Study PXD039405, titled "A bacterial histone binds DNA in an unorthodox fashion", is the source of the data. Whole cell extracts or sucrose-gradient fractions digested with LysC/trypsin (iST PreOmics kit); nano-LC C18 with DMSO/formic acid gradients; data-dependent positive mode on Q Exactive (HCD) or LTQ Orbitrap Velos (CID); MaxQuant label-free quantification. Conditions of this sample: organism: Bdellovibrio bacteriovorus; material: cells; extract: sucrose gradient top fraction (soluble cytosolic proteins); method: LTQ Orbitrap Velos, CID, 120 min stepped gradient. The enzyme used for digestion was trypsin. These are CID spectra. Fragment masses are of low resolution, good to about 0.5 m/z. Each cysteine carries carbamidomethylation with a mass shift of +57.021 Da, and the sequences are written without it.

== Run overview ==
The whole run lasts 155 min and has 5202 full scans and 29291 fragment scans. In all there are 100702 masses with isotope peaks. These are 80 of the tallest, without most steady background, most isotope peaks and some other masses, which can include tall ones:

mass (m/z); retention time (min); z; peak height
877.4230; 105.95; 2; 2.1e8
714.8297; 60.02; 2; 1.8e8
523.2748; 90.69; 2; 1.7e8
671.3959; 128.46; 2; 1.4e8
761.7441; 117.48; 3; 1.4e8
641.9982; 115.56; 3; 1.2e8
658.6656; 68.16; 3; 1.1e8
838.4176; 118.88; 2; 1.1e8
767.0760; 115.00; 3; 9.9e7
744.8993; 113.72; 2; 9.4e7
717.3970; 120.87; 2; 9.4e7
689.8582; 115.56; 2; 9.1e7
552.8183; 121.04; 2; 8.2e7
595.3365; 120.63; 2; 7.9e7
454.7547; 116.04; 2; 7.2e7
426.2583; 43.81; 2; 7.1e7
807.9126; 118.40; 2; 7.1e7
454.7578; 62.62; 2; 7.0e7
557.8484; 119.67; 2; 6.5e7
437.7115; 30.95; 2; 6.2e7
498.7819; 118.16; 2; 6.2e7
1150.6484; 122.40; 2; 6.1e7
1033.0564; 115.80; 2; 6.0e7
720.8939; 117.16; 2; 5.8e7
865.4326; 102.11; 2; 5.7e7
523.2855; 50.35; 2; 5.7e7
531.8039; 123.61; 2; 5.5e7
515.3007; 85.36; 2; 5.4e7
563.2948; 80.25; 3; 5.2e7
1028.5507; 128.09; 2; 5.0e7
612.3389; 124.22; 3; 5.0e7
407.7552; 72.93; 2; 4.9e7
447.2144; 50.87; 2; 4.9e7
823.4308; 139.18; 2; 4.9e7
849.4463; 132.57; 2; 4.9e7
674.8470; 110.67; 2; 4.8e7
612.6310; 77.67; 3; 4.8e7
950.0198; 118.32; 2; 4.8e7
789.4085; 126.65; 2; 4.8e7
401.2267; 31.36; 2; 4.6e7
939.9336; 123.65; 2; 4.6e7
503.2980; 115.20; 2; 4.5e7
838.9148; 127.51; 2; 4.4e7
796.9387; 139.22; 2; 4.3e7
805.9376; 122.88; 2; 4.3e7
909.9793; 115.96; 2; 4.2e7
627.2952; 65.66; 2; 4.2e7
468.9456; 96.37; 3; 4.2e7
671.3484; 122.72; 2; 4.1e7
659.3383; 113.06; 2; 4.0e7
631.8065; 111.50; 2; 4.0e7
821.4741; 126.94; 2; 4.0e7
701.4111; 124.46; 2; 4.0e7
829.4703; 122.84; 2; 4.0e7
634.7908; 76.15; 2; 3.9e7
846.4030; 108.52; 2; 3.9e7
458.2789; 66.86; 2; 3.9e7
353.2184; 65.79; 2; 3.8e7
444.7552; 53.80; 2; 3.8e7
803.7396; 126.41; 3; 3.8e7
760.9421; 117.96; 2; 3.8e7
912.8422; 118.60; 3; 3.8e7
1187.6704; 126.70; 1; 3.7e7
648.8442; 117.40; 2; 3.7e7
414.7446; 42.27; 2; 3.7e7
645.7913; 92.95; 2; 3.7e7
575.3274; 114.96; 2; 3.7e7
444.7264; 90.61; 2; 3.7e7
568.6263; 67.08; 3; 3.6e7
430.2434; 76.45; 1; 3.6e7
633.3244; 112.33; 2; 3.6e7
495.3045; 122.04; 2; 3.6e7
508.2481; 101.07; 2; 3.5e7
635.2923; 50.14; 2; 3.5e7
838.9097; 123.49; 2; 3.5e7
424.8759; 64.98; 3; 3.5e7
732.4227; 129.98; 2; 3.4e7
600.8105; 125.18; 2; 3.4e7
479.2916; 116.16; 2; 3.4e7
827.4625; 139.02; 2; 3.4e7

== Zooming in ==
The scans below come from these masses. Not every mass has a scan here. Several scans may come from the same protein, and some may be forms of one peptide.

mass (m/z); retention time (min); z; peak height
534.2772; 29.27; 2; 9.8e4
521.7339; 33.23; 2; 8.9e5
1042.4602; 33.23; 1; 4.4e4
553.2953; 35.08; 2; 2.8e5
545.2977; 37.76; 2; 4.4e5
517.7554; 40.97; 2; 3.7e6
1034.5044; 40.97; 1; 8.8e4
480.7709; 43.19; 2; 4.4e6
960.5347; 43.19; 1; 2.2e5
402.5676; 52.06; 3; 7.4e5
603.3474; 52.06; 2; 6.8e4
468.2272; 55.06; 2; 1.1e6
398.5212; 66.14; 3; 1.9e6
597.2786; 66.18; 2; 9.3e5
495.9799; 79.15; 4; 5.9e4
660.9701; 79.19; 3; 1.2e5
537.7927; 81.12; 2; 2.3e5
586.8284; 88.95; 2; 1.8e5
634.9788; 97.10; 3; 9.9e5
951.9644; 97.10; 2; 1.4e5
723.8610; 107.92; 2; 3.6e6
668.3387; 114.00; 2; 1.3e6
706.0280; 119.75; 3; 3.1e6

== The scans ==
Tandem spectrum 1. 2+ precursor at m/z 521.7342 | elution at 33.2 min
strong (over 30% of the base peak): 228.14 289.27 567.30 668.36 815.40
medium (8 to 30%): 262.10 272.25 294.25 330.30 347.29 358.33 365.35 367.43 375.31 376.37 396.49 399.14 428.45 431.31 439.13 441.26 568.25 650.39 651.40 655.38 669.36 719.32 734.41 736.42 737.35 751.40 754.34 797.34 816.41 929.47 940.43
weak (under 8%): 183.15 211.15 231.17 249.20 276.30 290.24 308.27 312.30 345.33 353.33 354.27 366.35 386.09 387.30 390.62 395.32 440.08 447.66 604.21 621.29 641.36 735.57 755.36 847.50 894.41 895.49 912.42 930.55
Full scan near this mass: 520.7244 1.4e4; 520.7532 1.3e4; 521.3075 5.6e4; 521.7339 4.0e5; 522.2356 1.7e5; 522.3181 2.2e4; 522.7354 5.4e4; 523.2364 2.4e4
Best match: INM[Oxidation]TYDNR (99%)
Explained peaks: y2 289.27, y4 567.30, y5 668.36, y6 815.40, y7 929.47, b2 228.14, b3 375.31, b6 754.34, y2-NH3 272.25, y3-NH3 387.30, y5-H2O 650.39, y6-H2O 797.34, y7-NH3 912.42, b2-NH3 211.15, b3-NH3 358.33, b5-H2O 621.29, b6-H2O 736.42, a3 347.29, y4 iso1 568.25, y5-H2O iso1 651.40, y5 iso1 669.36, b6 iso1 755.36, y6 iso1 816.41, y7 iso1 930.55

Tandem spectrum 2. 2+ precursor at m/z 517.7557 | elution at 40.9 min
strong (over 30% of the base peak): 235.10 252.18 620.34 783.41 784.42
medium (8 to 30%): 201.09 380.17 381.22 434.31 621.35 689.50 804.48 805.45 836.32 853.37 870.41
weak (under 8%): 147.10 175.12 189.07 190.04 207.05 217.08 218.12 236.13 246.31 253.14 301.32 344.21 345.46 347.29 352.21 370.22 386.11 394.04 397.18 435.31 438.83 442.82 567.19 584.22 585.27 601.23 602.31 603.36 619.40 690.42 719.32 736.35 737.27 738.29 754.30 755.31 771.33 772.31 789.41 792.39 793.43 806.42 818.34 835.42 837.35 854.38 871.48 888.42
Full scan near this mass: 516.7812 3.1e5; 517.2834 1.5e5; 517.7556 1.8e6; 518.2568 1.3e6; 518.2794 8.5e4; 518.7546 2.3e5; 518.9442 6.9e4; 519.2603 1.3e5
Best match: NHYWSTVK (99%)
Explained peaks: y1 147.10, y2 246.31, y3 347.29, y4 434.31, y5 620.34, y6 783.41, b2 252.18, b4 601.23, b6 789.41, b7 888.42, y5-H2O 602.31, b2-NH3 235.10, b3-H2O 397.18, b4-NH3 584.22, b6-H2O 771.33, b7-H2O 870.41, y4 iso1 435.31, b4-NH3 iso1 585.27, y5 iso1 621.35, y6 iso1 784.42

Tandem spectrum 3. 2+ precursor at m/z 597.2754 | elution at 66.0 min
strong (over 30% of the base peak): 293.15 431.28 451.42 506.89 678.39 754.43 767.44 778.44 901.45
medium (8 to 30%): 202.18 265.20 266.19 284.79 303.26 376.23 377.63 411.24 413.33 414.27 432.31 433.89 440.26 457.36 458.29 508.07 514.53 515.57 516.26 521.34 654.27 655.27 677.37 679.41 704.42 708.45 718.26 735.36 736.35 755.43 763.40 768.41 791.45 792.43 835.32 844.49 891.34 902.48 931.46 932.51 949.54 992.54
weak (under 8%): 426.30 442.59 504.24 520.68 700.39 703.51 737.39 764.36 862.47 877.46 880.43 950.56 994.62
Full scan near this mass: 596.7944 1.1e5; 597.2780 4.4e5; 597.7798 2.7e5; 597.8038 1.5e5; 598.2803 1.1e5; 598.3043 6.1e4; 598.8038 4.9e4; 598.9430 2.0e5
Best match: YEFWHQQR (99%)
Explained peaks: y2 303.26, y3 431.28, y4(2+) 284.79, y5 754.43, y6 901.45, y6(2+) 451.42, b2 293.15, b3 440.26, b5 763.40, b6 891.34, y3-H2O 413.33, y7-H2O(2+) 506.89, a2 265.20, a5 735.36, y3 iso1 432.31, y5 iso1 755.43, b5 iso1 764.36, y6 iso1 902.48

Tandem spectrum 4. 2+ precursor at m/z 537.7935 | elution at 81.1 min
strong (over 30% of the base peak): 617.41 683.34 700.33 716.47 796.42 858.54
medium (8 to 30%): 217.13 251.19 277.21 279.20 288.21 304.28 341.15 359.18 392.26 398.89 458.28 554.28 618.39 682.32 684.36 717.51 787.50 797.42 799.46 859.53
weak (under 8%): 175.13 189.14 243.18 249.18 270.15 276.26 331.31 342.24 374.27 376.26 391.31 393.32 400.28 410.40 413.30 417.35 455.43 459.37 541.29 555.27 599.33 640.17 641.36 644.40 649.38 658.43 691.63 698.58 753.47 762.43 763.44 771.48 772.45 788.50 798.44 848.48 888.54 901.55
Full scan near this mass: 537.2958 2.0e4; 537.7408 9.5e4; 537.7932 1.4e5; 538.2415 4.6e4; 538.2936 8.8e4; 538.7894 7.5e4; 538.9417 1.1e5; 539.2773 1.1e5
Best match: SEAAVSILER (99%)
Explained peaks: y1 175.13, y2 304.28, y3 417.35, y5 617.41, y6 716.47, y7 787.50, y8 858.54, b2 217.13, b3 288.21, b4 359.18, b5 458.28, b7 658.43, b8 771.48, y3-NH3 400.28, y5-H2O 599.33, b3-H2O 270.15, b4-H2O 341.15, b8-H2O 753.47, a2 189.14, b5 iso1 459.37, y5 iso1 618.39, y6 iso1 717.51, y7 iso1 788.50, y8 iso1 859.53

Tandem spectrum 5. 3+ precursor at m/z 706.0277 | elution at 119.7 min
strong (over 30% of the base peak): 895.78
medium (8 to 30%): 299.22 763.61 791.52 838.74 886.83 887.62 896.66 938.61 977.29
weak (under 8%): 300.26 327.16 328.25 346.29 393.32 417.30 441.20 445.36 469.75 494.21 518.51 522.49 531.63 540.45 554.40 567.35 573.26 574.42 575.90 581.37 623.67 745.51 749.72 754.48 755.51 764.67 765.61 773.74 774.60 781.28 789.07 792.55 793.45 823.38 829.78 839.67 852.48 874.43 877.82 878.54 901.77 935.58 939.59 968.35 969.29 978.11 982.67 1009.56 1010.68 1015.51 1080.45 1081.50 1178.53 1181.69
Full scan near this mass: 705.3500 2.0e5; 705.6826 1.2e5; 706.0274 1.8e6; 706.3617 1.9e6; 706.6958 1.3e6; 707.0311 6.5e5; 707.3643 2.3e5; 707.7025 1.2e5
Best match: none found

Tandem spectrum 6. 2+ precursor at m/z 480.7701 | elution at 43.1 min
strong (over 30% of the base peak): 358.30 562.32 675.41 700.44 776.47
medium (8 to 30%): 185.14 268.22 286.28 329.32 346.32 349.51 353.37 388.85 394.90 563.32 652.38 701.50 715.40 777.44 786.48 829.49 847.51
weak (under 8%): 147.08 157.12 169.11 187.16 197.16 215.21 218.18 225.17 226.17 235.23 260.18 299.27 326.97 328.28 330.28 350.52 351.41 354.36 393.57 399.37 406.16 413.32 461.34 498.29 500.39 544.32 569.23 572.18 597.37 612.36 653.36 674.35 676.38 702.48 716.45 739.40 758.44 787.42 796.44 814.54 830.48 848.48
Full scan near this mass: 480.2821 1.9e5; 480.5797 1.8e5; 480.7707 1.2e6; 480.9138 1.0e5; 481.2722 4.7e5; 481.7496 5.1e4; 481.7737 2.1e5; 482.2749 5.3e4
Best match: IATITDQAK (99%)
Explained peaks: y1 147.08, y2 218.18, y3 346.32, y4 461.34, y5 562.32, y6 675.41, y7 776.47, y7(2+) 388.85, y8 847.51, b2 185.14, b3 286.28, b4 399.37, b5 500.39, b8 814.54, y3-H2O 328.28, y5-H2O 544.32, y7-H2O 758.44, y8-H2O 829.49, b3-H2O 268.22, b6-H2O 597.37, b8-H2O 796.44, a2 157.12, a7 715.40, a8 786.48, y3-NH3 or y6-H2O(2+) 329.32, y5 iso1 563.32, y6 iso1 676.38, y7 iso1 777.44, y8 iso1 848.48

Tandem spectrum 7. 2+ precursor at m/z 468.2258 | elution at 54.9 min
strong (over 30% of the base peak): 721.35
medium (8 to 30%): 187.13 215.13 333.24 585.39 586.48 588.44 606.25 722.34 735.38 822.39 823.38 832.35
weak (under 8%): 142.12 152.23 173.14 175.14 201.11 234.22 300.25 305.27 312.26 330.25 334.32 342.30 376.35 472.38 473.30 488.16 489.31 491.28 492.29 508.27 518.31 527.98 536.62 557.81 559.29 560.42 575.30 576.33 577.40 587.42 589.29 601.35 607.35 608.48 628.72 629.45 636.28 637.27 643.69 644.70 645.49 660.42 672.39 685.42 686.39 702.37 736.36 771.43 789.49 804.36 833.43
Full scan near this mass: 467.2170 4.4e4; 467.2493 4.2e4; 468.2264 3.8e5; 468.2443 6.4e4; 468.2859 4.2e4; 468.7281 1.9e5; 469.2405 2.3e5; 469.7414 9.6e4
Best match: LTDDAWSK (99%)
Explained peaks: y2 234.22, y4 491.28, y5 606.25, y6 721.35, y7 822.39, b2 215.13, b3 330.25, b3-H2O 312.26, a2 187.13, y4 iso1 492.29, y5 iso1 607.35, y6 iso1 722.34, y7 iso1 823.38

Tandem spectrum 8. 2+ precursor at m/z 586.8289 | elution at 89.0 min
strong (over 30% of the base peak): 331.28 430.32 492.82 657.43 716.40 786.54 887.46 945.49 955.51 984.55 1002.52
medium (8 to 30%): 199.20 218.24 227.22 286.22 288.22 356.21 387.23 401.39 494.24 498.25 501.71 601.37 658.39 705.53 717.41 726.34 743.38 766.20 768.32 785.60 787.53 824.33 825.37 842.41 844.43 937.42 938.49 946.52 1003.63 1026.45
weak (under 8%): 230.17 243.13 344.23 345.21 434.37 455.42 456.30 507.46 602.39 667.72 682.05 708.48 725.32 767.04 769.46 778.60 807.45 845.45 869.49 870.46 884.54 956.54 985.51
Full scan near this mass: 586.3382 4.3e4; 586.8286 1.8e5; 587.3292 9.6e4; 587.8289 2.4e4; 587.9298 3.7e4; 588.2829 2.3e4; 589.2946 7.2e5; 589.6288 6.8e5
Best match: GLDTENIVIAK (99%)
Explained peaks: y2 218.24, y3 331.28, y4 430.32, y6 657.43, y7 786.54, y8 887.46, y9 1002.52, y9(2+) 501.71, b3 286.22, b4 387.23, b7 743.38, b8 842.41, b9 955.51, b10 1026.45, y8-H2O 869.49, b5-H2O 498.25, b7-H2O 725.32, b7-NH3 726.34, b8-H2O 824.33, b9-H2O 937.42, y6 iso1 658.39, y7 iso1 787.53, b9 iso1 956.54, y9 iso1 1003.63

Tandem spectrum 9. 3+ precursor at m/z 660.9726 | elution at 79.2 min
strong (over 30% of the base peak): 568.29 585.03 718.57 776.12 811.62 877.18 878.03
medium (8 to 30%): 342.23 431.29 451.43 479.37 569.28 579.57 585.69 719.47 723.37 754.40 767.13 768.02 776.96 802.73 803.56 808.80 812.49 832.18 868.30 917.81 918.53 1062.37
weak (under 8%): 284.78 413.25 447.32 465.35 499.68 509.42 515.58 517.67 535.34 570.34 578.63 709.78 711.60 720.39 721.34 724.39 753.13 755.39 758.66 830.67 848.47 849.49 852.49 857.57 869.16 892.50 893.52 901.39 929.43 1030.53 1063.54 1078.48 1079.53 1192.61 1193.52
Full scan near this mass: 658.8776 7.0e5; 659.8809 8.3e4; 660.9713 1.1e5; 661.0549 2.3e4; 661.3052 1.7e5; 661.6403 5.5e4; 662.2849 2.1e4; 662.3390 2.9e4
Compared with scan 3, this peptide measures about 787.36 Da heavier. The peaks in common include that scan's y4(2+), y5, y6 and y6(2+).
Best match: EVMADNKYEFWHQQR (99%)
Explained peaks: y4 568.29, y4(2+) 284.78, y5 754.40, y6 901.39, y6(2+) 451.43, y7 1030.53, y10(2+) 718.57, y10(3+) 479.37, y12(2+) 811.62, y13(2+) 877.18, y13(3+) 585.03, b3-H2O 342.23, y3 or b4 431.29, b12-H2O(2+) or y11-H2O(2+) 767.13, y11(2+) or b12(2+) 776.12, y4 iso1 569.28, y5 iso1 755.39

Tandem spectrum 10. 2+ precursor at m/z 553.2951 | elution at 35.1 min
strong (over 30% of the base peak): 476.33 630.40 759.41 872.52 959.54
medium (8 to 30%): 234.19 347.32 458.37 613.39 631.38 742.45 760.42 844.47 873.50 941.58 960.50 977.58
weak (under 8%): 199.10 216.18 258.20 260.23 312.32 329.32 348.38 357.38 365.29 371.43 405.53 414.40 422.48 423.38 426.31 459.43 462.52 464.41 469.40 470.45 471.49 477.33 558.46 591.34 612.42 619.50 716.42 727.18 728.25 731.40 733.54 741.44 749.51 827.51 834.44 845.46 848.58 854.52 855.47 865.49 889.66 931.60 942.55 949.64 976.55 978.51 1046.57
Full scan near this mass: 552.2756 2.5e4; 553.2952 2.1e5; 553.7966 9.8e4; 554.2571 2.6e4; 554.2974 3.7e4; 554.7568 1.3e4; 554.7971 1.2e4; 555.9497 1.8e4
Best match: RTVSADELSK (99%)
Explained peaks: y2 234.19, y3 347.32, y4 476.33, y5 591.34, y7 749.51, y8 848.58, y9 949.64, b2 258.20, b3 357.38, b6 630.40, b7 759.41, b8 872.52, b9 959.54, y2-H2O 216.18, y4-H2O 458.37, b4-H2O 426.31, b6-H2O 612.42, b6-NH3 613.39, b7-H2O 741.44, b7-NH3 742.45, b8-H2O 854.52, b8-NH3 855.47, b9-H2O 941.58, a8 844.47, y4 iso1 477.33, b6 iso1 631.38, b7 iso1 760.42, b8 iso1 873.50, b9 iso1 960.50

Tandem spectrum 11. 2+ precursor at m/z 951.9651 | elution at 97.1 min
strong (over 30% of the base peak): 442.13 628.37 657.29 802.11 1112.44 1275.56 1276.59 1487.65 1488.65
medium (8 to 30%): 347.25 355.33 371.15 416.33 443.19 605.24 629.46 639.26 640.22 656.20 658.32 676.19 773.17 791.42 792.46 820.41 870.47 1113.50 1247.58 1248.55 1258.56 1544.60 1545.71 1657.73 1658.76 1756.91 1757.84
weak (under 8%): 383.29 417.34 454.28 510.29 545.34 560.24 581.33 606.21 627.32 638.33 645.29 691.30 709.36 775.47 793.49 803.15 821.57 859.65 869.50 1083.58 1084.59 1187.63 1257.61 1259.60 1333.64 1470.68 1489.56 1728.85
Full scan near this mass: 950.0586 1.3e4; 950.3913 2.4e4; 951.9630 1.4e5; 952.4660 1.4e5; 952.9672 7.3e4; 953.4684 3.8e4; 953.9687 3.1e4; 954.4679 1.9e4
Best match: NADRISYEYYPDGLVK (99%)
Explained peaks: y4 416.33, y6 628.37, y7 791.42, y9 1083.58, y11 1333.64, y13(2+) 802.11, y14(2+) 859.65, b6 657.29, b7 820.41, b9 1112.44, b10 1275.56, b10(2+) 638.33, b12 1487.65, b13 1544.60, b14 1657.73, b15 1756.91, b6-H2O 639.26, b10-H2O 1257.61, b10-NH3 1258.56, b12-NH3 1470.68, a9 1084.59, a10 1247.58, a15 1728.85, y4 iso1 417.34, y6 iso1 629.46, b6 iso1 658.32, y7 iso1 792.46, b7 iso1 821.57, b9 iso1 1113.50, b10-NH3 iso1 1259.60, b10 iso1 1276.59, b12 iso1 1488.65, b13 iso1 1545.71, b14 iso1 1658.76, b15 iso1 1757.84

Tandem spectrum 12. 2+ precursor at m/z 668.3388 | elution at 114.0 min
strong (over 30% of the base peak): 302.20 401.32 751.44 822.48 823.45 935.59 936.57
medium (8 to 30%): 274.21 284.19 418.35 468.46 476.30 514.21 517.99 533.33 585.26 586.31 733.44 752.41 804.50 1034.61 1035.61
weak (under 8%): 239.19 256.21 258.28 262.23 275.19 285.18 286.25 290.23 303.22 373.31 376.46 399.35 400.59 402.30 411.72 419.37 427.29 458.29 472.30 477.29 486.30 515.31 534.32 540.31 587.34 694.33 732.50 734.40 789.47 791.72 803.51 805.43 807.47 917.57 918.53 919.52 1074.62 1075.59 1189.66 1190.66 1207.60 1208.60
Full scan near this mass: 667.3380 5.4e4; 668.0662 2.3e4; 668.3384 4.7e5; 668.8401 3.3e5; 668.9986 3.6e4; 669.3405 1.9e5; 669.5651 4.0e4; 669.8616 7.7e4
Best match: DWVLAFADRDK (99%)
Explained peaks: y2 262.23, y3 418.35, y4 533.33, y6 751.44, y6(2+) 376.46, y7 822.48, y8 935.59, y8(2+) 468.46, y9 1034.61, y9(2+) 517.99, b2 302.20, b3 401.32, b4 514.21, b5 585.26, b6 732.50, b7 803.51, b9 1074.62, b10 1189.66, y6-H2O 733.44, y7-H2O 804.50, y8-H2O 917.57, b2-H2O 284.19, a2 274.21, a3 373.31, a4 486.30, y5-H2O or b10-H2O(2+) 586.31, b3 iso1 402.30, y3 iso1 419.37, y4 iso1 534.32, y6 iso1 752.41, y7 iso1 823.45, y8 iso1 936.57, y9 iso1 1035.61, b9 iso1 1075.59, b10 iso1 1190.66

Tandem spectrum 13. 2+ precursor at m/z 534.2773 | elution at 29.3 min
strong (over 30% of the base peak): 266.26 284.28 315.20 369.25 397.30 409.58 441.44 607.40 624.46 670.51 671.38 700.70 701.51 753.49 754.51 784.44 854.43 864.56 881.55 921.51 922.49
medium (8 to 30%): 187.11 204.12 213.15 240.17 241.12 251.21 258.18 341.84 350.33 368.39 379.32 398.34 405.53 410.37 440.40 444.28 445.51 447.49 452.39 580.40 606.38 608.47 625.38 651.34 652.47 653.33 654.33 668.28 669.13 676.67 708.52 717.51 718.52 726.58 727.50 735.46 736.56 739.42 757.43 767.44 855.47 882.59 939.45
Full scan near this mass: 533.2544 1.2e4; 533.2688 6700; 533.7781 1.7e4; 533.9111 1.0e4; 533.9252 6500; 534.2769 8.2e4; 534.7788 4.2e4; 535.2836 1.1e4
Best match: GEQEQVLHK (99%)
Explained peaks: y2 284.28, y3 397.30, y5 624.46, y6 753.49, y7 881.55, y7(2+) 441.44, b2 187.11, b3 315.20, b4 444.28, b7 784.44, b8 921.51, y2-H2O 266.26, y3-H2O 379.32, y6-H2O 735.46, b7-NH3 767.44, y3 iso1 398.34, y5 iso1 625.38, y6 iso1 754.51, y7 iso1 882.59, b8 iso1 922.49

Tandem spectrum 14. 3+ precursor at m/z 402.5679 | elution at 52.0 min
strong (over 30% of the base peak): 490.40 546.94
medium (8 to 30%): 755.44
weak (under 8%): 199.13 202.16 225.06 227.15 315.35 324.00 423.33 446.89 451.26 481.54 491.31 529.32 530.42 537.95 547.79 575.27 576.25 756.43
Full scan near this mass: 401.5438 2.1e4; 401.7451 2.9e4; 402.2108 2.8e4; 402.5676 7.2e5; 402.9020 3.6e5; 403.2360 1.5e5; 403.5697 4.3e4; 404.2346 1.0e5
Best match: ILSHPELTPAK (99%)
Explained peaks: y5 529.32, y7 755.44, y8(2+) 446.89, y9(2+) 490.40, y10(2+) 546.94, b2 227.15, b4 451.26, y10-H2O(2+) 537.95, a2 199.13, y5 iso1 530.42, y7 iso1 756.43

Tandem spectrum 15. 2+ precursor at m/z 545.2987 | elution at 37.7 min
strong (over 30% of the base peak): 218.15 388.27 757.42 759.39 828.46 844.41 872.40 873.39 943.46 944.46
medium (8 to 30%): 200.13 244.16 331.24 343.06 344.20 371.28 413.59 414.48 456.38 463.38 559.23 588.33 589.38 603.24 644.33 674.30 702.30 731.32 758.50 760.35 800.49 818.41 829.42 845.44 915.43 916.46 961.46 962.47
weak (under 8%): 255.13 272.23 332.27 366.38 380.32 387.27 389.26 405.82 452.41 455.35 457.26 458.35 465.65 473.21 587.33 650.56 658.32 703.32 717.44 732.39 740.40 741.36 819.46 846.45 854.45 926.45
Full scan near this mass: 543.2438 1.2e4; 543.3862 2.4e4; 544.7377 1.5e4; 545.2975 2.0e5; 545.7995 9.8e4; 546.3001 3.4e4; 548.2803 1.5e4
Best match: DRTETVGLAK (99%)
Explained peaks: y2 218.15, y3 331.24, y4 388.27, y6 588.33, y7 717.44, y8 818.41, b2 272.23, b5 603.24, b6 702.30, b7 759.39, b8 872.40, b9 943.46, y2-H2O 200.13, b2-NH3 255.13, b7-H2O 741.36, b8-H2O 854.45, b9-NH3 926.45, a2 244.16, a6 674.30, a7 731.32, a9 915.43, y4-NH3 or b7-H2O(2+) 371.28, y4 iso1 389.26, y6 iso1 589.38, b6 iso1 703.32, b7 iso1 760.35, y8 iso1 819.46, b8 iso1 873.39, b9 iso1 944.46

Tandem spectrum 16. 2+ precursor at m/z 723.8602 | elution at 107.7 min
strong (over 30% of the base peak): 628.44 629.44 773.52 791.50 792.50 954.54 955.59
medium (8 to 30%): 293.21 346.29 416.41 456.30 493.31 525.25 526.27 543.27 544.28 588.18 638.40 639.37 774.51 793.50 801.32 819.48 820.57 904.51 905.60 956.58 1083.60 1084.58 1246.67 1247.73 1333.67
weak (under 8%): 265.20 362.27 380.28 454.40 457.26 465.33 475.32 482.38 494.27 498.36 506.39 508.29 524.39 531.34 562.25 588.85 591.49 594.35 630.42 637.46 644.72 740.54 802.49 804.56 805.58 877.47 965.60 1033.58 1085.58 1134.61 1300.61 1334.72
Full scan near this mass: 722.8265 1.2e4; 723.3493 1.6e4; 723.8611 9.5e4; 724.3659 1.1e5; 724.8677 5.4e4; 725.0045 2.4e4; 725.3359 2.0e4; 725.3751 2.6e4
Against scan 11, this peptide measures about 456.21 Da lighter. Recurring here: scan 11's y4, y6, y7, y9 and y11. Shifted by that mass: that scan's b10 to 819.48 (b6 here), b15 to 1300.61 (b11 here).
Best match: ISYEYYPDGLVK (99%)
Explained peaks: y4 416.41, y5 531.34, y6 628.44, y7 791.50, y8 954.54, y9 1083.60, y10 1246.67, y11 1333.67, b4 493.31, b6 819.48, b11 1300.61, y7-H2O 773.52, b3-H2O 346.29, b4-H2O 475.32, b5-H2O 638.40, b6-H2O 801.32, a4 465.33, b4 iso1 494.27, y7 iso1 792.50, b6-H2O iso1 802.49, b6 iso1 820.57, y8 iso1 955.59, y9 iso1 1084.58, y10 iso1 1247.73, y11 iso1 1334.72

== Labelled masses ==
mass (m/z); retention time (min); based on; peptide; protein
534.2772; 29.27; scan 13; GEQEQVLHK; recQ
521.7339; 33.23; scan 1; INM[Oxidation]TYDNR; Similar to cell wall-associated protein wapA (Q6MRH5)
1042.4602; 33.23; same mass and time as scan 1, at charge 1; INM[Oxidation]TYDNR; Similar to cell wall-associated protein wapA (Q6MRH5)
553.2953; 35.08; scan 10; RTVSADELSK; yusX
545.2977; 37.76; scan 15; DRTETVGLAK; yusX
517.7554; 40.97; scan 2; NHYWSTVK; Similar to cell wall-associated protein wapA (Q6MRH5)
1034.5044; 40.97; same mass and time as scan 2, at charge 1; NHYWSTVK; Similar to cell wall-associated protein wapA (Q6MRH5)
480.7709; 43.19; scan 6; IATITDQAK; Similar to cell wall-associated protein wapA (Q6MRH5)
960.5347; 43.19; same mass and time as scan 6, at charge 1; IATITDQAK; Similar to cell wall-associated protein wapA (Q6MRH5)
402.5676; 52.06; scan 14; ILSHPELTPAK; yusX
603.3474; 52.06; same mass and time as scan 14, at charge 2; ILSHPELTPAK; yusX
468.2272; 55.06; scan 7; LTDDAWSK; yusX
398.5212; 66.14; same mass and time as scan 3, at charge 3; YEFWHQQR; Similar to cell wall-associated protein wapA (Q6MRH5)
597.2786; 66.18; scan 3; YEFWHQQR; Similar to cell wall-associated protein wapA (Q6MRH5)
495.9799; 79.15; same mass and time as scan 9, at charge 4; EVMADNKYEFWHQQR; Similar to cell wall-associated protein wapA (Q6MRH5)
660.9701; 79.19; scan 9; EVMADNKYEFWHQQR; Similar to cell wall-associated protein wapA (Q6MRH5)
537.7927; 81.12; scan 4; SEAAVSILER; recQ
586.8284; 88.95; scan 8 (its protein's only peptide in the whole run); GLDTENIVIAK; Thioesterase putative domain-containing protein (A0A1Z3N7H1) (rests on one peptide)
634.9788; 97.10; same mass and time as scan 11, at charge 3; NADRISYEYYPDGLVK; Similar to cell wall-associated protein wapA (Q6MRH5)
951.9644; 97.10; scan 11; NADRISYEYYPDGLVK; Similar to cell wall-associated protein wapA (Q6MRH5)
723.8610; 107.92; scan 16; ISYEYYPDGLVK; Similar to cell wall-associated protein wapA (Q6MRH5)
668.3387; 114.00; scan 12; DWVLAFADRDK; Similar to cell wall-associated protein wapA (Q6MRH5)
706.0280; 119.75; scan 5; no label; -

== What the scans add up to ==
- Scans 1, 2, 3, 6, 9, 11, 12 and 16: 8 peptides of Similar to cell wall-associated protein wapA (Bd0109, Q6MRH5). These scans cover residues 297-307, 323-330, 336-350, 386-401, 462-469 and 472-480 of its 550 residues.
- Scans 4 and 13: 2 peptides of ATP-dependent DNA helicase RecQ (recQ, Q6MP76). These scans cover residues 19-27 and 391-400 of its 478 residues.
- Scans 7, 10, 14 and 15: 4 peptides of YusX protein (yusX, Q6MHE7). These scans cover residues 133-143, 195-204 and 484-501 of its 608 residues.